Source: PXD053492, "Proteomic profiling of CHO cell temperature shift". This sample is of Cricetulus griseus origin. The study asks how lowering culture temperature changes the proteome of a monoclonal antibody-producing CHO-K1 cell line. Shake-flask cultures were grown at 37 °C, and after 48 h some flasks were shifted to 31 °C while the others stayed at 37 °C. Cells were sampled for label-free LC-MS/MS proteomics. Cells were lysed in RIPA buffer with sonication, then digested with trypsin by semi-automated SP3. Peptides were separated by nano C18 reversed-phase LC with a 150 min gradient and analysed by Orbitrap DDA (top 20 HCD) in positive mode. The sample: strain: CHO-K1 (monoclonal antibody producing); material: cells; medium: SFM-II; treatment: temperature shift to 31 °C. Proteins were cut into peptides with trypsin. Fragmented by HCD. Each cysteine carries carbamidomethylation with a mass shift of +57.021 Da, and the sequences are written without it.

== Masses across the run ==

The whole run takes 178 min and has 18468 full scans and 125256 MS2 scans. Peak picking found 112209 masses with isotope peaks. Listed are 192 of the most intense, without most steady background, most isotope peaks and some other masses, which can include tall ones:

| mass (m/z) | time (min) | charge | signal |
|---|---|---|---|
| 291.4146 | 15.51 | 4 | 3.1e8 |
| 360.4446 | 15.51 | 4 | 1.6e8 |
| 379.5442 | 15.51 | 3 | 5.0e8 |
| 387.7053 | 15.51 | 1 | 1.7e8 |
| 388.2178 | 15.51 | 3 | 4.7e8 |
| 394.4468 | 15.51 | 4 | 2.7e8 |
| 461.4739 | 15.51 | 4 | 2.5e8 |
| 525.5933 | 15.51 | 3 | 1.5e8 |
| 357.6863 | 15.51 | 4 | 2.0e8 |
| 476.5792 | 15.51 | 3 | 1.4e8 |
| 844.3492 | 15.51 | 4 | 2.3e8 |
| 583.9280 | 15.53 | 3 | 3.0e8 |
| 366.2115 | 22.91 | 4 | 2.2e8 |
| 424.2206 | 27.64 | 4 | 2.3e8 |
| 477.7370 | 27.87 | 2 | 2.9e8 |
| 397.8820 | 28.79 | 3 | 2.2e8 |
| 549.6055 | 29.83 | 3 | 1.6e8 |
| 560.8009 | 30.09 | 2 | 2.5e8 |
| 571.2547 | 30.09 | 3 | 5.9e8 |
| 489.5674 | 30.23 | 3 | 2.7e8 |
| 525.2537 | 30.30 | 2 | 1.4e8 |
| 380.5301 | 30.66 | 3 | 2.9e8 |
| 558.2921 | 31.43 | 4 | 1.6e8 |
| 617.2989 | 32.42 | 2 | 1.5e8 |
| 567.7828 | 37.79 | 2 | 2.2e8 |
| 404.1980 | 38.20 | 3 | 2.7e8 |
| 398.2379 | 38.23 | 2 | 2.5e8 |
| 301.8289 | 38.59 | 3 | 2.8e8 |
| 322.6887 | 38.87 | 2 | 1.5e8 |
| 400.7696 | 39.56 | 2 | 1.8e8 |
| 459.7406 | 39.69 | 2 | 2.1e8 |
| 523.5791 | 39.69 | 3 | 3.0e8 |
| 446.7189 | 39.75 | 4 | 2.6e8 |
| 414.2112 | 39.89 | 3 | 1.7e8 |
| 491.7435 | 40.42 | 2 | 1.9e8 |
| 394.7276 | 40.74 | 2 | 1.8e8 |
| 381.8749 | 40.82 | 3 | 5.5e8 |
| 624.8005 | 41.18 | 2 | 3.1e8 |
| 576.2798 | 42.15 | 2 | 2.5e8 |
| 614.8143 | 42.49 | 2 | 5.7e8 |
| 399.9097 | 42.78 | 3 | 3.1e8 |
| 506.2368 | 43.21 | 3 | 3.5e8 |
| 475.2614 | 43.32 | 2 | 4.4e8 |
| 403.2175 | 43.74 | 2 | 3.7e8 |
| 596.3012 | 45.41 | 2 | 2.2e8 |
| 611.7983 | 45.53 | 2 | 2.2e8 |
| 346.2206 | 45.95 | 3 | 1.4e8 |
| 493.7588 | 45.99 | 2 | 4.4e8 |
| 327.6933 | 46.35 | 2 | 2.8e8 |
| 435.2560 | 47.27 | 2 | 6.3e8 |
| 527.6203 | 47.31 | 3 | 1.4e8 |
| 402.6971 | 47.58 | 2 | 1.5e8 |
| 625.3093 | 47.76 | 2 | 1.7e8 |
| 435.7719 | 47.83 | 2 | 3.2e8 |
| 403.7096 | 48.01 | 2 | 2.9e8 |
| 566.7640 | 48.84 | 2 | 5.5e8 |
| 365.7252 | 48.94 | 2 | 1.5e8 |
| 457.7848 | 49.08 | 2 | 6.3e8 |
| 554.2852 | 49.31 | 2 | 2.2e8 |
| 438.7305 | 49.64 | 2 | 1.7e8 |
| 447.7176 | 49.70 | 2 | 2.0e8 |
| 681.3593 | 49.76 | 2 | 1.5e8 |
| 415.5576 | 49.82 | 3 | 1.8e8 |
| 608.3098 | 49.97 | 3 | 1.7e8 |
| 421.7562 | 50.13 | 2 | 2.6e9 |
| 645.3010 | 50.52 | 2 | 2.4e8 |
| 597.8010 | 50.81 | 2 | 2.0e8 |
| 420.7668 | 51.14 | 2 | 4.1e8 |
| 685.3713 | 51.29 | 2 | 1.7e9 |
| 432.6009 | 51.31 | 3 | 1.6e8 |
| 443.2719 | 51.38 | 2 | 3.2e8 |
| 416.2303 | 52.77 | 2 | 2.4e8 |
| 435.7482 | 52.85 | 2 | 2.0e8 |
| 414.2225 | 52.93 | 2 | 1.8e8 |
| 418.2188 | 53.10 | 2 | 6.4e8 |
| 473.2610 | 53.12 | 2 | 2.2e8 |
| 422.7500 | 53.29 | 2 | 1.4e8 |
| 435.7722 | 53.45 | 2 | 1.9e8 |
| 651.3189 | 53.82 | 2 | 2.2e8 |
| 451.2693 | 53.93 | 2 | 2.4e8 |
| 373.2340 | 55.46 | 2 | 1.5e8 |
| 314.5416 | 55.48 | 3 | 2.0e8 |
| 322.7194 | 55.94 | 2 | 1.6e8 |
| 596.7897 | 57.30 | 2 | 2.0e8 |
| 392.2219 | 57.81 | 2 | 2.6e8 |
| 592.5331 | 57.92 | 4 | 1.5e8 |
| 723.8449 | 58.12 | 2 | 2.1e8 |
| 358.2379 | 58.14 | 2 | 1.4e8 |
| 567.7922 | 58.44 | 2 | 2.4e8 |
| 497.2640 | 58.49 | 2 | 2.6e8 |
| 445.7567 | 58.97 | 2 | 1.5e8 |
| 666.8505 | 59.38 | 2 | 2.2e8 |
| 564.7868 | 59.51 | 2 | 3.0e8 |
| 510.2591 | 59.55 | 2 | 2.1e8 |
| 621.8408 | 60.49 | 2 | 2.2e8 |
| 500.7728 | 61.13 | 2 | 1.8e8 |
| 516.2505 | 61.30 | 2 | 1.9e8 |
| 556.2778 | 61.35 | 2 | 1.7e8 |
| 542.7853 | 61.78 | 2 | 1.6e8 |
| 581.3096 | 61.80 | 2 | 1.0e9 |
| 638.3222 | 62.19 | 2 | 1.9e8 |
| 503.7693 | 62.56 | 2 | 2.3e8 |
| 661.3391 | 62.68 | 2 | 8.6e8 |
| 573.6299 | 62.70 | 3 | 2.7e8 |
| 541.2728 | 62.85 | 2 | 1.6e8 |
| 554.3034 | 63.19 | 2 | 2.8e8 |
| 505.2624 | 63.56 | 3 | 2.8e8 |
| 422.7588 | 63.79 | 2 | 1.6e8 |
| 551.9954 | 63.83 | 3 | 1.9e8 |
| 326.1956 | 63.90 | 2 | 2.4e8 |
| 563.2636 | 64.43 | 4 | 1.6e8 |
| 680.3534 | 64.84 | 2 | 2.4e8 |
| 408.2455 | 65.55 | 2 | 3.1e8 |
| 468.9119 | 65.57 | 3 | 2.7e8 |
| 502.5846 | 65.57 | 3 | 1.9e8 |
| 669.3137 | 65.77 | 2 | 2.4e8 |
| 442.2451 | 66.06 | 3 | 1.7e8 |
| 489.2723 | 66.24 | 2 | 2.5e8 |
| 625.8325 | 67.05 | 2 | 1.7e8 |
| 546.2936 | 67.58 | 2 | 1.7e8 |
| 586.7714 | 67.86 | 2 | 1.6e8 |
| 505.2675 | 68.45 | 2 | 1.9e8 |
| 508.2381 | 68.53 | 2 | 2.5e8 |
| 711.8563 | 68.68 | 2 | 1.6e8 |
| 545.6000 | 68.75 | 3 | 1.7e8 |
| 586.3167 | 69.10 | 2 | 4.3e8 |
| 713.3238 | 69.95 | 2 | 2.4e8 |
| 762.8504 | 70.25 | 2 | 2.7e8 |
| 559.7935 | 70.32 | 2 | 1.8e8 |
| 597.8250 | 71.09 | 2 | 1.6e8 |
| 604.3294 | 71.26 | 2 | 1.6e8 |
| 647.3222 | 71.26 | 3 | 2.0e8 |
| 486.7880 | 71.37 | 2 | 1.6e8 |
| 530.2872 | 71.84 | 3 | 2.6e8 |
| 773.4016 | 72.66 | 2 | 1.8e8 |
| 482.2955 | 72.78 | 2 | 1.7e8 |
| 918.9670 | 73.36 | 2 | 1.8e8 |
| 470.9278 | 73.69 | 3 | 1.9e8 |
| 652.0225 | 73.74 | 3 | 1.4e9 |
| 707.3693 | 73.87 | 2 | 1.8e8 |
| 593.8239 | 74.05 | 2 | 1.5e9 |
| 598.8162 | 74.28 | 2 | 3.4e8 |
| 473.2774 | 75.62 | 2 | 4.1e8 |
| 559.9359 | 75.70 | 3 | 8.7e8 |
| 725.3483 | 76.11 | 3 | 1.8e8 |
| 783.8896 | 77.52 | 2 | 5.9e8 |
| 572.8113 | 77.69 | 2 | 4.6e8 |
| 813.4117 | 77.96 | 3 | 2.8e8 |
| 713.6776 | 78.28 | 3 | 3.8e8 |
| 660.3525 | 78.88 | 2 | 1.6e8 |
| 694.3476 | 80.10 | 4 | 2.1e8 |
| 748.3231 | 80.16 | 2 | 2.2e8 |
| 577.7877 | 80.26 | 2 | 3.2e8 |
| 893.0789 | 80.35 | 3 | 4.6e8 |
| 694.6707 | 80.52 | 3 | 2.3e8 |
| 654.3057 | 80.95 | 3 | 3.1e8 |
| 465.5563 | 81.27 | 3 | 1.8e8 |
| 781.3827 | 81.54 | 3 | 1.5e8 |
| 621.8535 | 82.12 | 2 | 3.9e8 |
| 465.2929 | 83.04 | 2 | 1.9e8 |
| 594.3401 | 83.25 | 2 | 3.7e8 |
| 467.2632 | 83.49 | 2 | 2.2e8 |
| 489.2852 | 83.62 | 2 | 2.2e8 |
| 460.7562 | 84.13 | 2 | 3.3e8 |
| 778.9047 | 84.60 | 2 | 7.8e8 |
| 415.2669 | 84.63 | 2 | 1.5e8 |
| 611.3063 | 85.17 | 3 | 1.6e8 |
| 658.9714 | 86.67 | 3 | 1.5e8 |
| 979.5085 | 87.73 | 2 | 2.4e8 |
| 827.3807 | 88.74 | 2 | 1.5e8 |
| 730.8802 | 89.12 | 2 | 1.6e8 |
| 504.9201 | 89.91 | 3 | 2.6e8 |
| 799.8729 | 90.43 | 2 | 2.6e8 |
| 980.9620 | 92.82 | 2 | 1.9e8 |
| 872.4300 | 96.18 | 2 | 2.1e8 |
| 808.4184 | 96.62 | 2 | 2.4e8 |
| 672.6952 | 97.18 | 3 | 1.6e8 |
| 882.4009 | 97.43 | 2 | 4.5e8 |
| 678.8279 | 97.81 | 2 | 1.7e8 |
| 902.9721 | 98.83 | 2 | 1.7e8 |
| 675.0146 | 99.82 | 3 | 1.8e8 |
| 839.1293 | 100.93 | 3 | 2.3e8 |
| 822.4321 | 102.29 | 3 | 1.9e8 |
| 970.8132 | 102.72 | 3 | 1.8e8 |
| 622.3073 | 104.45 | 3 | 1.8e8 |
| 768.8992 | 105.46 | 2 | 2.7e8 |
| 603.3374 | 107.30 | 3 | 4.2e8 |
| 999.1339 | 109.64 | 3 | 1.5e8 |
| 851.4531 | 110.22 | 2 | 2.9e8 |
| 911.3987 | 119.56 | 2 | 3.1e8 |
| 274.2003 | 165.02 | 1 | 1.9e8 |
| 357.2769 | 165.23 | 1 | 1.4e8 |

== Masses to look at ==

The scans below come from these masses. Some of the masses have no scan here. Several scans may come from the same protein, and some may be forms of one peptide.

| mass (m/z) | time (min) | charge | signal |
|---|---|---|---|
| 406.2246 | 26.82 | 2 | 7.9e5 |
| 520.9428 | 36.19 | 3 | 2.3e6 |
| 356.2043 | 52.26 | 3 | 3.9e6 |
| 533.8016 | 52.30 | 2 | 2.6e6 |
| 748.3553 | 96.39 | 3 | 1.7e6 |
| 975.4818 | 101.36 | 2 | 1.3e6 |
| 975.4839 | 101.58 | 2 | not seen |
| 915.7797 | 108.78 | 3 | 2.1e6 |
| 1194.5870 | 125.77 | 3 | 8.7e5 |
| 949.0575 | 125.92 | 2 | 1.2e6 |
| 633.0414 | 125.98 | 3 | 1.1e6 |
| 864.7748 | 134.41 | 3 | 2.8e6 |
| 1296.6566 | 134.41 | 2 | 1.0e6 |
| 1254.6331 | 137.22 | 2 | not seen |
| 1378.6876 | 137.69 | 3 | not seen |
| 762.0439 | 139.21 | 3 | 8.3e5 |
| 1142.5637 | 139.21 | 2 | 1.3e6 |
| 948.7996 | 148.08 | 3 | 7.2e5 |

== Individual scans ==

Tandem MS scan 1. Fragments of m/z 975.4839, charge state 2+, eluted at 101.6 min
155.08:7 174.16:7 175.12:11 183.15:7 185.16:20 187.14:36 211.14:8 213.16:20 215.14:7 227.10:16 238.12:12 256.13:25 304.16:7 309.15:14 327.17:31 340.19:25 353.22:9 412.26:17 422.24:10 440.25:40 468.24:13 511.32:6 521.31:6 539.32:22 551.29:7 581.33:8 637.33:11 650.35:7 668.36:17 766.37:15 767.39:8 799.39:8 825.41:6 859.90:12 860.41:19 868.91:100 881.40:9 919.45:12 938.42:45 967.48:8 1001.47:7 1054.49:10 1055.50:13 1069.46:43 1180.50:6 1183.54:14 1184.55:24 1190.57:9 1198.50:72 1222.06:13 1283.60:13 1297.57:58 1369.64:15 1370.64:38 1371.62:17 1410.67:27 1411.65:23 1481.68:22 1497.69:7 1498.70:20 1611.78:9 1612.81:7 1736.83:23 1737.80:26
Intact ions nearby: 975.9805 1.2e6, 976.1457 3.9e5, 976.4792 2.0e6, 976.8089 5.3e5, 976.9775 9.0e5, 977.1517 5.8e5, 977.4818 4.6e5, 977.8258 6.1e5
Proposed peptide: LPELQSVETELCYNVR, 0.90
Protein: Phosphoribosylformylglycinamidine synthase (Pfas, A0A8C2QDY9)
Assigned peaks: 175.12 (y1) | 551.29 (y4) | 1054.49 (y8) | 1183.54 (y9) | 1369.64 (y11) | 1497.69 (y12) | 211.14 (b2) | 340.19 (b3) | 581.33 (b5) | 668.36 (b6) | 650.35 (b6-H2O) | 183.15 (a2) | 1055.50 (y8 isotope)
Another precursor seems to contribute: TIPGTALVEMGDEYAVER, charge 2, m/z 975.98; its peaks: 215.14 (b2) | 304.16 (y2) | 637.33 (y5) | 766.37 (y6) | 881.40 (y7) | 938.42 (y8) | 1069.46 (y9) | 1198.50 (y10) | 1297.57 (y11) | 1481.68 (y13)

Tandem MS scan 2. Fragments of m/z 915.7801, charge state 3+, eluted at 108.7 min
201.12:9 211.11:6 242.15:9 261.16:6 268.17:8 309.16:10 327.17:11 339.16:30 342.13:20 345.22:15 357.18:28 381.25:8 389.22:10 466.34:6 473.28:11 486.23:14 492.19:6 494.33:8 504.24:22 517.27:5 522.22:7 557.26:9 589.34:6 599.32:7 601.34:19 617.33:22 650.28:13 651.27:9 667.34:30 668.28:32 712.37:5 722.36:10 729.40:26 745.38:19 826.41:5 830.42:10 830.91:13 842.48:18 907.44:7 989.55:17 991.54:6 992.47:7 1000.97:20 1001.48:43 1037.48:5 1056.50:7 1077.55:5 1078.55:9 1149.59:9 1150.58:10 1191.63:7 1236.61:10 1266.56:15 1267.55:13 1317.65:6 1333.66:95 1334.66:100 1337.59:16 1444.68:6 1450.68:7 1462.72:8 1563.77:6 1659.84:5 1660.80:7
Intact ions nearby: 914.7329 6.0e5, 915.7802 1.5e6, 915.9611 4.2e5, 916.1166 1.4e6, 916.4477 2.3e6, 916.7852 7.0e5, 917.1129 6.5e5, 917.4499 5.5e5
Proposed peptide: EVQFLQPEDPTQPSCFLQQQGLR, 0.99
Protein: Phosphoribosylformylglycinamidine synthase (Pfas, A0A8C2QDY9)
Assigned peaks: 345.22 (y3) | 473.28 (y4) | 601.34 (y5) | 729.40 (y6) | 842.48 (y7) | 989.55 (y8) | 1149.59 (y9) | 1236.61 (y10) | 1333.66 (y11) | 667.34 (y11++) | 1659.84 (y14) | 830.42 (y14++) | 1000.97 (y17++) | 357.18 (b3) | 504.24 (b4) | 617.33 (b5) | 745.38 (b6) | 712.37 (y6-NH3) | 1444.68 (y12-NH3) | 722.36 (y12-H2O++) | 992.47 (y17-NH3++) | 1056.50 (y18-NH3++) | 211.11 (b2-H2O) | 339.16 (b3-H2O) | 486.23 (b4-H2O) | 599.32 (b5-H2O) | 201.12 (a2) | 242.15 (int(LQ)) | 261.16 (int(FL)) | 309.16 (int(PTQ-H2O)) | 327.17 (int(PTQ)) | 342.13 (int(PED)) | 389.22 (int(QFL)) | 492.19 (int(PSCF)) | 517.27 (int(QFLQ)) | 830.91 (y14++ isotope) | 1001.48 (y17++ isotope) | 1150.58 (y9 isotope) | 1334.66 (y11 isotope)

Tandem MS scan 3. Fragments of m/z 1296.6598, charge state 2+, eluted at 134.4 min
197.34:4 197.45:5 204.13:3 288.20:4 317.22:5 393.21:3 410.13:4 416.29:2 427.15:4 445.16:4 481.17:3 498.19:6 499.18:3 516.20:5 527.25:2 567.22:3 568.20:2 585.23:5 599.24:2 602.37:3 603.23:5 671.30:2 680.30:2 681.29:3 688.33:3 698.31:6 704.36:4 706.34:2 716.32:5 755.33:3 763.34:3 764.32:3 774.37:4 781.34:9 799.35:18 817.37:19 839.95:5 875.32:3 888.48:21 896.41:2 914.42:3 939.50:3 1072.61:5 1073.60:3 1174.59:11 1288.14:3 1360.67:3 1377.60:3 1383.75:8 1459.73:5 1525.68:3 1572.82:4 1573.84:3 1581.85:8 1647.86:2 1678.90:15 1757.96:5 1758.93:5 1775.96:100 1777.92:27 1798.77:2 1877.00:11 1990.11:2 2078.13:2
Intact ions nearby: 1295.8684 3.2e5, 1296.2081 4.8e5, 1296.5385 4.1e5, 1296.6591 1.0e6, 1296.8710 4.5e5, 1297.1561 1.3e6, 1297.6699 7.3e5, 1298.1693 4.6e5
Proposed peptide: SGQGDASLTPPPTPVDLELDWVLGK, 0.99
Protein: Phosphoribosylformylglycinamidine synthase (Pfas, A0A8C2QDY9)
Assigned peaks: 204.13 (y2) | 317.22 (y3) | 416.29 (y4) | 602.37 (y5) | 1072.61 (y9) | 1383.75 (y12) | 1581.85 (y14) | 1678.90 (y15) | 839.95 (y15++) | 1775.96 (y16) | 888.48 (y16++) | 1877.00 (y17) | 1990.11 (y18) | 445.16 (b5) | 516.20 (b6) | 603.23 (b7) | 716.32 (b8) | 817.37 (b9) | 914.42 (b10) | 1757.96 (y16-H2O) | 1758.93 (y16-NH3) | 427.15 (b5-H2O) | 498.19 (b6-H2O) | 499.18 (b6-NH3) | 585.23 (b7-H2O) | 698.31 (b8-H2O) | 799.35 (b9-H2O) | 896.41 (b10-H2O) | 688.33 (a8) | 1288.14 (precursor-NH3++) | 393.21 (int(TPPP))

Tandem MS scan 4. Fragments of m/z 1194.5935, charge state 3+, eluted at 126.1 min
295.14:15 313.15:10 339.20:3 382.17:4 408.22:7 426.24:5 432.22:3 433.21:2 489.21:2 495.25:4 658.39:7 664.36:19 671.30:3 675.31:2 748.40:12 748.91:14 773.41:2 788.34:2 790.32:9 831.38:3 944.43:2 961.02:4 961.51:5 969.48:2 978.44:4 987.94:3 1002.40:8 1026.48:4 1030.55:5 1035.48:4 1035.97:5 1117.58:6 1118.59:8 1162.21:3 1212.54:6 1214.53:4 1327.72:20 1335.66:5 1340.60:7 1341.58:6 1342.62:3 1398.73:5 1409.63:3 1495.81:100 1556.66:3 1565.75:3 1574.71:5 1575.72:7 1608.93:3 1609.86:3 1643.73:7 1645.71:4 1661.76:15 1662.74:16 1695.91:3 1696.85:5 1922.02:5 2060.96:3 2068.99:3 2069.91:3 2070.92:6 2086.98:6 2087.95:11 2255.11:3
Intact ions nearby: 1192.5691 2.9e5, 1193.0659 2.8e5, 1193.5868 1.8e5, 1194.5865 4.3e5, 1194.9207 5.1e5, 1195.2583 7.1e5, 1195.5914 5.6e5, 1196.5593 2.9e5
Proposed peptide: MTEQHYPDPIQSFSPQSIPAPLSGSIDILAEGR, 0.90
Protein: Phosphoribosylformylglycinamidine synthase (Pfas, A0A8C2QDY9)
Assigned peaks: 432.22 (y4) | 658.39 (y6) | 773.41 (y7) | 1030.55 (y10) | 1117.58 (y11) | 1327.72 (y13) | 664.36 (y13++) | 1398.73 (y14) | 1495.81 (y15) | 748.40 (y15++) | 1695.91 (y17) | 961.02 (y19++) | 790.32 (b6) | 1002.40 (b8) | 1212.54 (b10) | 1340.60 (b11) | 1574.71 (b13) | 831.38 (b14++) | 2086.98 (b18) | 1409.63 (b12-H2O) | 1556.66 (b13-H2O) | 1643.73 (b14-H2O) | 978.44 (b17-H2O++) | 2069.91 (b18-NH3) | 1035.48 (b18-NH3++) | 295.14 (int(SPQ-H2O)) | 313.15 (int(SPQ)) | 339.20 (int(PIQ)) | 426.24 (int(PIQS)) | 1118.59 (y11 isotope) | 1575.72 (b13 isotope) | 2070.92 (b18-NH3 isotope)

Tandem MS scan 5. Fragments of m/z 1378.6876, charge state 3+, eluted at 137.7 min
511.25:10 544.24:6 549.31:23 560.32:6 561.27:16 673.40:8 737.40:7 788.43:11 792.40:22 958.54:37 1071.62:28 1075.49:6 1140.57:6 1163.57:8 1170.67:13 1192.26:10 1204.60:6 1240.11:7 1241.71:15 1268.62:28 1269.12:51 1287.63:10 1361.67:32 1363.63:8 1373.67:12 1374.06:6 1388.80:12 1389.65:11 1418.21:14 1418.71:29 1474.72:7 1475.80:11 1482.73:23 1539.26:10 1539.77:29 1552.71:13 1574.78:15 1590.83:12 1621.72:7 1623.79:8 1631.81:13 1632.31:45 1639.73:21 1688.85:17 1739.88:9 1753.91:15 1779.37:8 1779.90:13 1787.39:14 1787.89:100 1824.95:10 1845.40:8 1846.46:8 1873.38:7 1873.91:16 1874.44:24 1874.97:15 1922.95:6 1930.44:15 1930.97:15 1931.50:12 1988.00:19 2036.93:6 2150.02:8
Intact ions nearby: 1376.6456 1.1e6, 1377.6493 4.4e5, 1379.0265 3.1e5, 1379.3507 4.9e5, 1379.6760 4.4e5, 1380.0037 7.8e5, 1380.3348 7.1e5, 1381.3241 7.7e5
Proposed peptide: FQLGDPTLNALEIWGAEYQESNALLLRPSDQDFLNR, 0.90
Protein: Phosphoribosylformylglycinamidine synthase (Pfas, A0A8C2QDY9)
Assigned peaks: 549.31 (y4) | 792.40 (y6) | 737.40 (y12++) | 1988.00 (y17) | 1204.60 (y20++) | 1240.11 (y21++) | 1268.62 (y22++) | 1361.67 (y23++) | 1418.21 (y24++) | 1482.73 (y25++) | 1539.26 (y26++) | 1574.78 (y27++) | 1631.81 (y28++) | 1787.39 (y31++) | 561.27 (b5) | 1753.91 (y15-H2O) | 544.24 (b5-NH3) | 1269.12 (y22++ isotope) | 1418.71 (y24++ isotope) | 1539.77 (y26++ isotope) | 1632.31 (y28++ isotope)

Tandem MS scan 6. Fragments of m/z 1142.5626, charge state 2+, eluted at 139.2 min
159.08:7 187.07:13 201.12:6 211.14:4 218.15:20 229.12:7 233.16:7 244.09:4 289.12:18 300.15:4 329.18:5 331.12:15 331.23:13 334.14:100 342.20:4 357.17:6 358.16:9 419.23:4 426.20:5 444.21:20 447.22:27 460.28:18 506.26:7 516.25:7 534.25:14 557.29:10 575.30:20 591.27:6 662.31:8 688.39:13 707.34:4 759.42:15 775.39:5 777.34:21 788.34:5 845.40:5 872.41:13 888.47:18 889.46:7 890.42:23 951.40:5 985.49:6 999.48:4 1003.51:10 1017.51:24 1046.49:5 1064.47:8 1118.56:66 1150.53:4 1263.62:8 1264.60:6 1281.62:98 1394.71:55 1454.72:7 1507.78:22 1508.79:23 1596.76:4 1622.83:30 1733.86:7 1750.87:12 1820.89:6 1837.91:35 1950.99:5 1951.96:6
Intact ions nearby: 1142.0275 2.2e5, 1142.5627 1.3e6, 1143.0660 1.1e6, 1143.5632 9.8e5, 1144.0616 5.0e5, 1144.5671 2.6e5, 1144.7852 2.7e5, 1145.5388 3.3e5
Proposed peptide: DAFLSQDLLYTEEALDEIAK, 0.99
Protein: Torsin-3A (Tor3a, A0A9J7G3X0)
Assigned peaks: 218.15 (y2) | 331.23 (y3) | 460.28 (y4) | 575.30 (y5) | 688.39 (y6) | 759.42 (y7) | 888.47 (y8) | 1017.51 (y9) | 1118.56 (y10) | 1281.62 (y11) | 1394.71 (y12) | 1507.78 (y13) | 1622.83 (y14) | 1750.87 (y15) | 1837.91 (y16) | 1950.99 (y17) | 187.07 (b2) | 334.14 (b3) | 447.22 (b4) | 534.25 (b5) | 662.31 (b6) | 777.34 (b7) | 890.42 (b8) | 1003.51 (b9) | 1596.76 (b14) | 201.12 (y2-NH3) | 557.29 (y5-H2O) | 999.48 (y9-H2O) | 1263.62 (y11-H2O) | 1264.60 (y11-NH3) | 1733.86 (y15-NH3) | 1820.89 (y16-NH3) | 516.25 (b5-H2O) | 872.41 (b8-H2O) | 985.49 (b9-H2O) | 159.08 (a2) | 419.23 (a4) | 506.26 (a5) | 229.12 (int(DL)) | 244.09 (int(QD)) | 300.15 (int(ALD)) | 329.18 (int(LSQ)) | 331.12 (int(SQD)) | 342.20 (int(DLL)) | 357.17 (int(QDL)) | 358.16 (int(LDE)) | 444.21 (int(LSQD)) | 1508.79 (y13 isotope)

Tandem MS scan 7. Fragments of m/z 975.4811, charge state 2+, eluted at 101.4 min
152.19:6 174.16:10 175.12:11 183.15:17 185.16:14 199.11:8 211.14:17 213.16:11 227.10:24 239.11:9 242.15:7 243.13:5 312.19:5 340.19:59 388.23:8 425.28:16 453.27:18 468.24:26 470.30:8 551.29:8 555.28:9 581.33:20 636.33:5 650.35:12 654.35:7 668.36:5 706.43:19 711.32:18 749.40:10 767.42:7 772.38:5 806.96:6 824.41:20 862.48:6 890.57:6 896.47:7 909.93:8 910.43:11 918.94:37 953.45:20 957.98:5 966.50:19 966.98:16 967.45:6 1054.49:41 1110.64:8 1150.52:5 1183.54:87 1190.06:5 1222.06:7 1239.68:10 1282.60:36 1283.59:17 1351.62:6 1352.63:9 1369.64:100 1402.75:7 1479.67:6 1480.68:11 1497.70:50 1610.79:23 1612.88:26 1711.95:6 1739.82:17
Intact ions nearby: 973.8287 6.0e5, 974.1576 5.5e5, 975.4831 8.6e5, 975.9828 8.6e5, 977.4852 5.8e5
The same precursor as scan 1 and at about the same time. Recurring here: scan 1's b5, b6, y1, y4, y8, y9, y11 and y12.
Proposed peptide: LPELQSVETELCYNVR, 0.99
Protein: Phosphoribosylformylglycinamidine synthase (Pfas, A0A8C2QDY9)
Assigned peaks: 175.12 (y1) | 388.23 (y3) | 551.29 (y4) | 711.32 (y5) | 824.41 (y6) | 953.45 (y7) | 1054.49 (y8) | 1183.54 (y9) | 1282.60 (y10) | 1369.64 (y11) | 1497.70 (y12) | 1610.79 (y13) | 1739.82 (y14) | 918.94 (y15++) | 211.14 (b2) | 340.19 (b3) | 453.27 (b4) | 581.33 (b5) | 668.36 (b6) | 767.42 (b7) | 896.47 (b8) | 1351.62 (y11-H2O) | 1352.63 (y11-NH3) | 1479.67 (y12-H2O) | 1480.68 (y12-NH3) | 909.93 (y15-H2O++) | 910.43 (y15-NH3++) | 650.35 (b6-H2O) | 749.40 (b7-H2O) | 183.15 (a2) | 312.19 (a3) | 425.28 (a4) | 966.98 (precursor-NH3++) | 199.11 (int(PE-CO)) | 227.10 (int(PE)) | 242.15 (int(LQ)) | 243.13 (int(EL)) | 468.24 (int(PELQ)) | 654.35 (int(PELQSV))

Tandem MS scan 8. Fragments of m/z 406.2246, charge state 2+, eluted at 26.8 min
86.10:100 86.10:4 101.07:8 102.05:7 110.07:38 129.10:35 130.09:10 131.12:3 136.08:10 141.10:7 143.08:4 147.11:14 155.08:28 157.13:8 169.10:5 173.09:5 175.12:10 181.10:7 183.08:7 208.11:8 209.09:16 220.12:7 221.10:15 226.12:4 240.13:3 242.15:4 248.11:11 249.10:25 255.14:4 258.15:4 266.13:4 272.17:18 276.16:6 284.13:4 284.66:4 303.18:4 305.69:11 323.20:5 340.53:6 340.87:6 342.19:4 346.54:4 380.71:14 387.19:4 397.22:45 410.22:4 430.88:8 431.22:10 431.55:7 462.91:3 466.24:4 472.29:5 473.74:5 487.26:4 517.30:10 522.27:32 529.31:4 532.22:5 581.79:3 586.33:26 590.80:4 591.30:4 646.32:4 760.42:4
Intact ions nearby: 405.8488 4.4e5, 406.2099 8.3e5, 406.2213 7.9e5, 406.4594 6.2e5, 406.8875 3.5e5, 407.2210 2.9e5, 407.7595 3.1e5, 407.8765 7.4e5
Proposed peptide: QPGGSIPR, 0.99
Protein: Phosphoribosylformylglycinamidine synthase (Pfas, A0A8C2QDY9)
Assigned peaks: 175.12 (y1) | 272.17 (y2) | 472.29 (y4) | 529.31 (y5) | 586.33 (y6) | 342.19 (y7++) | 226.12 (b2) | 284.66 (y6-H2O++) | 208.11 (b2-H2O) | 209.09 (b2-NH3) | 522.27 (b6-H2O) | 101.07 (a1) | 255.14 (a3) | 397.22 (precursor-H2O++) | 155.08 (int(PG)) | 240.13 (int(GSI-H2O)) | 258.15 (int(GSI)) | 86.10 (immonium L/I)

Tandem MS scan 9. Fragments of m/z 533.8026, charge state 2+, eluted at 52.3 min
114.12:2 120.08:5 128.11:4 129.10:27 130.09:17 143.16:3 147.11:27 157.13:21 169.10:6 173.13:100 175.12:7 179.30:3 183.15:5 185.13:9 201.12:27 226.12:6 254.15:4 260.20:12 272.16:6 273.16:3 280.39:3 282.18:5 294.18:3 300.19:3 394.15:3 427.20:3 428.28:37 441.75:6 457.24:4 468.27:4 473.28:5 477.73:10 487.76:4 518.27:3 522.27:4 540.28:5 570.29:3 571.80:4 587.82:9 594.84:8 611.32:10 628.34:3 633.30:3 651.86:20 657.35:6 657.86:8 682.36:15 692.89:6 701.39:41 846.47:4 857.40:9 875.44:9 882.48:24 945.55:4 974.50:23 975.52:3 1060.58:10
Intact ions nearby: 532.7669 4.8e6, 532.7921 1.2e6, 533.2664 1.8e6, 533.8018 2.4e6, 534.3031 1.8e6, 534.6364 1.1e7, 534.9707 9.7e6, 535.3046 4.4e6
Proposed peptide: AISLAALHDR, 0.99
Protein: Phosphoribosylformylglycinamidine synthase (Pfas, A0A8C2QDY9)
Assigned peaks: 175.12 (y1) | 427.20 (y3) | 540.28 (y4) | 611.32 (y5) | 682.36 (y6) | 882.48 (y8) | 441.75 (y8++) | 185.13 (b2) | 272.16 (b3) | 522.27 (y4-H2O) | 254.15 (b3-H2O) | 157.13 (a2)

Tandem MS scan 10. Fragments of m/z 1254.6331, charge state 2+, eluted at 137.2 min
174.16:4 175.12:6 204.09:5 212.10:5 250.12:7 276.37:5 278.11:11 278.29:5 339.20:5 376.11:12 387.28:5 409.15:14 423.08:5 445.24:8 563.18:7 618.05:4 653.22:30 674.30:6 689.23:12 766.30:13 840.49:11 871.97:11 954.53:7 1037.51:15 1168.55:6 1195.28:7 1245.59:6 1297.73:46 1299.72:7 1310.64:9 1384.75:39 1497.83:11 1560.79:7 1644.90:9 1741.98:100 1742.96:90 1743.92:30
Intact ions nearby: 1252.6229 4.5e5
Proposed peptide: NYMEDIPFLSPVFNPQEVLVR isolated at M+1, 0.99
Protein: Lysophosphatidic acid phosphatase type 6 (I79_004478, G3H2Q8)
Assigned peaks: 175.12 (y1) | 387.28 (y3) | 840.49 (y7) | 954.53 (y8) | 1297.73 (y11) | 1384.75 (y12) | 1497.83 (y13) | 1644.90 (y14) | 1741.98 (y15) | 278.11 (b2) | 409.15 (b3) | 653.22 (b5) | 766.30 (b6) | 250.12 (a2) | 212.10 (int(NP)) | 376.11 (int(MED)) | 445.24 (int(PFLS))

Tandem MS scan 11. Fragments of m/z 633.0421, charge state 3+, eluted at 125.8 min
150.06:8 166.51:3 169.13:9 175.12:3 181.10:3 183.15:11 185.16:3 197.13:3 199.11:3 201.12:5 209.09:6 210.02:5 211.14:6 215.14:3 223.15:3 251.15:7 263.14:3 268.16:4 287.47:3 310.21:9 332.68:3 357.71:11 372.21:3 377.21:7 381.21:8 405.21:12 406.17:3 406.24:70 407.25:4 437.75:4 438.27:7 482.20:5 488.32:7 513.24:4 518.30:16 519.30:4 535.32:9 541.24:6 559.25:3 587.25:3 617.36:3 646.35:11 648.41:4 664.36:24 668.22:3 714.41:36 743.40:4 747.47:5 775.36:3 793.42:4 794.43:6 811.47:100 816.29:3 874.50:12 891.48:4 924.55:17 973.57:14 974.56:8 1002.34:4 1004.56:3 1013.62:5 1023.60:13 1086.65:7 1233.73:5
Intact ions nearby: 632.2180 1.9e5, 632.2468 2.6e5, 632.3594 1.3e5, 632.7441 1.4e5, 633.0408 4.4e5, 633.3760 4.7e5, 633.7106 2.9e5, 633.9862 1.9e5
Proposed peptide: EPPVLQPLVLPPELSIR, 0.99
Protein: Phosphoribosylformylglycinamidine synthase (Pfas, A0A8C2QDY9)
Assigned peaks: 175.12 (y1) | 488.32 (y4) | 617.36 (y5) | 714.41 (y6) | 357.71 (y6++) | 811.47 (y7) | 406.24 (y7++) | 924.55 (y8) | 1023.60 (y9) | 664.36 (b6) | 874.50 (b8) | 973.57 (b9) | 1086.65 (b10) | 794.43 (y7-NH3) | 209.09 (b2-H2O) | 405.21 (b4-H2O) | 518.30 (b5-H2O) | 646.35 (b6-H2O) | 199.11 (a2) | 169.13 (int(PV-CO)) | 183.15 (int(PL-CO)) | 197.13 (int(PV)) | 201.12 (int(LS)) | 211.14 (int(PL)) | 310.21 (int(PVL)) | 438.27 (int(PVLQ)) | 535.32 (int(PPVLQ))

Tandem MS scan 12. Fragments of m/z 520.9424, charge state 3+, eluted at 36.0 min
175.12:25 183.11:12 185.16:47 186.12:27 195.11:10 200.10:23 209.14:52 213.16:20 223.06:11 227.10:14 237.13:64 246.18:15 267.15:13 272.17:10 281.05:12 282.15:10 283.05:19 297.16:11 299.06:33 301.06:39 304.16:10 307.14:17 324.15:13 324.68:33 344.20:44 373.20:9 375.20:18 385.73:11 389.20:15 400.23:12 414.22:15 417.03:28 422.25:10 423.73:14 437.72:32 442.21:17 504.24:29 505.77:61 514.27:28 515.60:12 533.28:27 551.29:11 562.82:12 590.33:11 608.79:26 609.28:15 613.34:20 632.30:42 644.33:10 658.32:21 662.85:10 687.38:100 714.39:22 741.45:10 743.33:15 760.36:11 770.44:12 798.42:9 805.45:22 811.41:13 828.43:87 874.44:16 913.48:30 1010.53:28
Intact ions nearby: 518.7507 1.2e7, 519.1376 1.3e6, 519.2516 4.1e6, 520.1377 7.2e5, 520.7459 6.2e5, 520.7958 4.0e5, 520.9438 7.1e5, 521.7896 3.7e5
Proposed peptide: HVGKEPPEPGMGVVK, 0.99
Protein: Phosphoribosylformylglycinamidine synthase (Pfas, A0A8C2QDY9)
Assigned peaks: 246.18 (y2) | 590.33 (y6) | 687.38 (y7) | 344.20 (y7++) | 913.48 (y9) | 1010.53 (y10) | 505.77 (y10++) | 662.85 (y13++) | 237.13 (b2) | 422.25 (b4) | 551.29 (b5) | 324.68 (b6++) | 373.20 (b7++) | 874.44 (b8) | 437.72 (b8++) | 608.79 (b12++) | 658.32 (b13++) | 798.42 (y8-H2O) | 533.28 (b5-H2O) | 267.15 (b5-H2O++) | 209.14 (a2) | 186.12 (int(GK)) | 195.11 (int(PP)) | 227.10 (int(EP)) | 324.15 (int(EPP)) | 442.21 (int(PGMGV))

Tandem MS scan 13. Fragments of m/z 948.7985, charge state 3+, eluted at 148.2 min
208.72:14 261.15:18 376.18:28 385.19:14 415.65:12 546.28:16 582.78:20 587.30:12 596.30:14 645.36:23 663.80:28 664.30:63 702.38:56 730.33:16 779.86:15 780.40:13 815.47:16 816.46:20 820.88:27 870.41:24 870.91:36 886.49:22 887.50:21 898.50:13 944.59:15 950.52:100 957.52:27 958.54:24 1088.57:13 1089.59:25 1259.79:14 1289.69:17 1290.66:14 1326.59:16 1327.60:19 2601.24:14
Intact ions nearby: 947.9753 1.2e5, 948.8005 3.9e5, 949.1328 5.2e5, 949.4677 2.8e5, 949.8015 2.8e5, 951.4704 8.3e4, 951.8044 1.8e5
Proposed peptide: LPGEGAALADACEAMVTVMAALGVAVDGGK, 0.90
Protein: Phosphoribosylformylglycinamidine synthase (Pfas, A0A8C2QDY9)
Assigned peaks: 261.15 (y3) | 376.18 (y4) | 546.28 (y6) | 645.36 (y7) | 702.38 (y8) | 815.47 (y9) | 886.49 (y10) | 957.52 (y11) | 1088.57 (y12) | 596.30 (b7) | 1326.59 (b14) | 1327.60 (b14 isotope)

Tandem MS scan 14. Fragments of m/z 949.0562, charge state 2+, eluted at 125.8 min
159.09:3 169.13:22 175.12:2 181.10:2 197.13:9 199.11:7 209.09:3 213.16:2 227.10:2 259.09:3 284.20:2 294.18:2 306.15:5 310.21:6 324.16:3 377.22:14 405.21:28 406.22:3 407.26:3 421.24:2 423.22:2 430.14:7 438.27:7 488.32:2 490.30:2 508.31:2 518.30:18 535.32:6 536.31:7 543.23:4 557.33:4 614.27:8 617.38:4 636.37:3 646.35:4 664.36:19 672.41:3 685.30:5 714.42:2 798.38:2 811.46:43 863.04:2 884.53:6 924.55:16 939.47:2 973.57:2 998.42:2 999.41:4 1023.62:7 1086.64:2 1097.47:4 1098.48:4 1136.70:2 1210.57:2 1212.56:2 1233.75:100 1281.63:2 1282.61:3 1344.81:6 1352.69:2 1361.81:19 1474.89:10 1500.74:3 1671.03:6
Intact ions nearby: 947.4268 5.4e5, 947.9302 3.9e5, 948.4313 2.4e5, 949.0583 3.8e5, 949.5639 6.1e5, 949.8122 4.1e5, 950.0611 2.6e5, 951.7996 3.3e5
Same neutral mass as scan 11, at another charge and at about the same time. Shared peaks include scan 11's b9, b10, y1, y4, y6, y7, y8 and y9.
Proposed peptide: EPPVLQPLVLPPELSIR, 0.99
Protein: Phosphoribosylformylglycinamidine synthase (Pfas, A0A8C2QDY9)
Assigned peaks: 175.12 (y1) | 488.32 (y4) | 714.42 (y6) | 811.46 (y7) | 924.55 (y8) | 1023.62 (y9) | 1136.70 (y10) | 1233.75 (y11) | 617.38 (y11++) | 1361.81 (y12) | 1474.89 (y13) | 1671.03 (y15) | 884.53 (y16++) | 227.10 (b2) | 324.16 (b3) | 423.22 (b4) | 536.31 (b5) | 664.36 (b6) | 973.57 (b9) | 1086.64 (b10) | 672.41 (y12-H2O++) | 209.09 (b2-H2O) | 306.15 (b3-H2O) | 405.21 (b4-H2O) | 518.30 (b5-H2O) | 646.35 (b6-H2O) | 199.11 (a2) | 508.31 (a5) | 636.37 (a6) | 169.13 (int(PV-CO)) | 197.13 (int(PV)) | 213.16 (int(VL)) | 294.18 (int(PPV)) | 310.21 (int(PVL)) | 407.26 (int(PPVL)) | 438.27 (int(PVLQ)) | 535.32 (int(PPVLQ))

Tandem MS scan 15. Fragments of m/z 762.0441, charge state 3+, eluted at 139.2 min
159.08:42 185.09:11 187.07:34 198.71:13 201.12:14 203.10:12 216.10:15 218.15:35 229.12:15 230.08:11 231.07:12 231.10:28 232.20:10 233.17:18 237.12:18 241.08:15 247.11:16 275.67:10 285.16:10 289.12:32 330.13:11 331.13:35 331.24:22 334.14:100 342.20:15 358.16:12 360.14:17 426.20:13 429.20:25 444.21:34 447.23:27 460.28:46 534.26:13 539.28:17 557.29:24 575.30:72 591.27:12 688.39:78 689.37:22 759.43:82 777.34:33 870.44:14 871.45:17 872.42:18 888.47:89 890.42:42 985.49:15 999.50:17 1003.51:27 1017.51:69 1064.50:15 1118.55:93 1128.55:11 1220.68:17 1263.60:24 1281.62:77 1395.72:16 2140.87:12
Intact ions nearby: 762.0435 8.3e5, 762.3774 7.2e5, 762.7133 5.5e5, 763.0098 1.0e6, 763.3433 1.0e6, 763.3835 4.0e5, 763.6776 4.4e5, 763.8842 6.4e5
Same neutral mass as scan 6, in a different charge state and at about the same time. The peaks in common include scan 6's y4, y5, y6, y7, y8, y9, y10 and y11.
Proposed peptide: DAFLSQDLLYTEEALDEIAK, 0.99
Protein: Torsin-3A (Tor3a, A0A9J7G3X0)
Assigned peaks: 218.15 (y2) | 331.24 (y3) | 460.28 (y4) | 575.30 (y5) | 688.39 (y6) | 759.43 (y7) | 888.47 (y8) | 1017.51 (y9) | 1118.55 (y10) | 1281.62 (y11) | 187.07 (b2) | 334.14 (b3) | 447.23 (b4) | 534.26 (b5) | 777.34 (b7) | 890.42 (b8) | 1003.51 (b9) | 201.12 (y2-NH3) | 557.29 (y5-H2O) | 870.44 (y8-H2O) | 871.45 (y8-NH3) | 999.50 (y9-H2O) | 1263.60 (y11-H2O) | 872.42 (b8-H2O) | 985.49 (b9-H2O) | 159.08 (a2) | 203.10 (int(TE-CO)) | 216.10 (int(SQ)) | 229.12 (int(DL)) | 231.10 (int(TE)) | 330.13 (int(EEA)) | 331.13 (int(SQD)) | 342.20 (int(DLL)) | 360.14 (int(TEE)) | 444.21 (int(LSQD))

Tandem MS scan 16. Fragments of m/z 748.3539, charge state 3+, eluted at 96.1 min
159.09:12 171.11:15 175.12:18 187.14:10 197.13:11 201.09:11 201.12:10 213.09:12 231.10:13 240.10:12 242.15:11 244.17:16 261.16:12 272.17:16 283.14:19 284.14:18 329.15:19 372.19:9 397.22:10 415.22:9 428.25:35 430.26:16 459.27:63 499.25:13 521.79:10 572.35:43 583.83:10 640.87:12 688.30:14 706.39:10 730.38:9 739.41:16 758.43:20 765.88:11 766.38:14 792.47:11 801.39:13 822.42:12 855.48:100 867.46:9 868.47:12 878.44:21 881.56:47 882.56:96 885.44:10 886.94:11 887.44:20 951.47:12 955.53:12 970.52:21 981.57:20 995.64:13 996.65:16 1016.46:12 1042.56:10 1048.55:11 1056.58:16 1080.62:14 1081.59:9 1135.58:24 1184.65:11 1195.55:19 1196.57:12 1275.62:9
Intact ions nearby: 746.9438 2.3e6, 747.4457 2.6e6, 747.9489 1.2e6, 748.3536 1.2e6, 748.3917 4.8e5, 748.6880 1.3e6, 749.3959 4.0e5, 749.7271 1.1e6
Proposed peptide: GATSLEQEAEEQDPWLGVQR, 0.90
Protein: Torsin-3A (Tor3a, A0A9J7G3X0)
Assigned peaks: 175.12 (y1) | 459.27 (y4) | 572.35 (y5) | 758.43 (y6) | 855.48 (y7) | 428.25 (y7++) | 970.52 (y8) | 1016.46 (b10) | 329.15 (int(QEA)) | 159.09 (immonium W)

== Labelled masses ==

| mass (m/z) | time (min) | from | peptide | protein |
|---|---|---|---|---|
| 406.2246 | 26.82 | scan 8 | QPGGSIPR | Pfas |
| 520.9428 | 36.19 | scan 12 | HVGKEPPEPGMGVVK | Pfas |
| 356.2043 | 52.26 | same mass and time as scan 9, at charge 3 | AISLAALHDR | Pfas |
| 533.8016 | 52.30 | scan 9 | AISLAALHDR | Pfas |
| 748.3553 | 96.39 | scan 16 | GATSLEQEAEEQDPWLGVQR | Tor3a |
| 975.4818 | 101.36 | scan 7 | LPELQSVETELCYNVR | Pfas |
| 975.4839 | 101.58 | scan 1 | LPELQSVETELCYNVR | Pfas |
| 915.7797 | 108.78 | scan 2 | EVQFLQPEDPTQPSCFLQQQGLR | Pfas |
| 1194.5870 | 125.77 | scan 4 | MTEQHYPDPIQSFSPQSIPAPLSGSIDILAEGR | Pfas |
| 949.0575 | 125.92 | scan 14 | EPPVLQPLVLPPELSIR | Pfas |
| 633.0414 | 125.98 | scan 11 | EPPVLQPLVLPPELSIR | Pfas |
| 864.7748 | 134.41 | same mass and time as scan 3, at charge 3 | SGQGDASLTPPPTPVDLELDWVLGK | Pfas |
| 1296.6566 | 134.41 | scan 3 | SGQGDASLTPPPTPVDLELDWVLGK | Pfas |
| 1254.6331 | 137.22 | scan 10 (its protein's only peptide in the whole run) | NYMEDIPFLSPVFNPQEVLVR isolated at M+1 | Lysophosphatidic acid phosphatase type 6 (G3H2Q8) (rests on one peptide) |
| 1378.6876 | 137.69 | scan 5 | FQLGDPTLNALEIWGAEYQESNALLLRPSDQDFLNR | Pfas |
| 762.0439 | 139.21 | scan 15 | DAFLSQDLLYTEEALDEIAK | Tor3a |
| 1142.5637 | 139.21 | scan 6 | DAFLSQDLLYTEEALDEIAK | Tor3a |
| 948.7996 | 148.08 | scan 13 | LPGEGAALADACEAMVTVMAALGVAVDGGK | Pfas |

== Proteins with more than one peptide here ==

- Scans 1, 2, 3, 4, 5, 7, 8, 9, 11, 12, 13 and 14: 10 peptides of Phosphoribosylformylglycinamidine synthase (Pfas, A0A8C2QDY9). These scans cover residues 30-45, 139-181, 280-302, 437-451, 542-577, 611-635, 646-662, 774-803 and 1057-1064 of its 1338 residues.
- Scans 6, 15 and 16: 2 peptides of Torsin-3A (Tor3a, A0A9J7G3X0). These scans cover residues 56-75 and 377-396 of its 425 residues.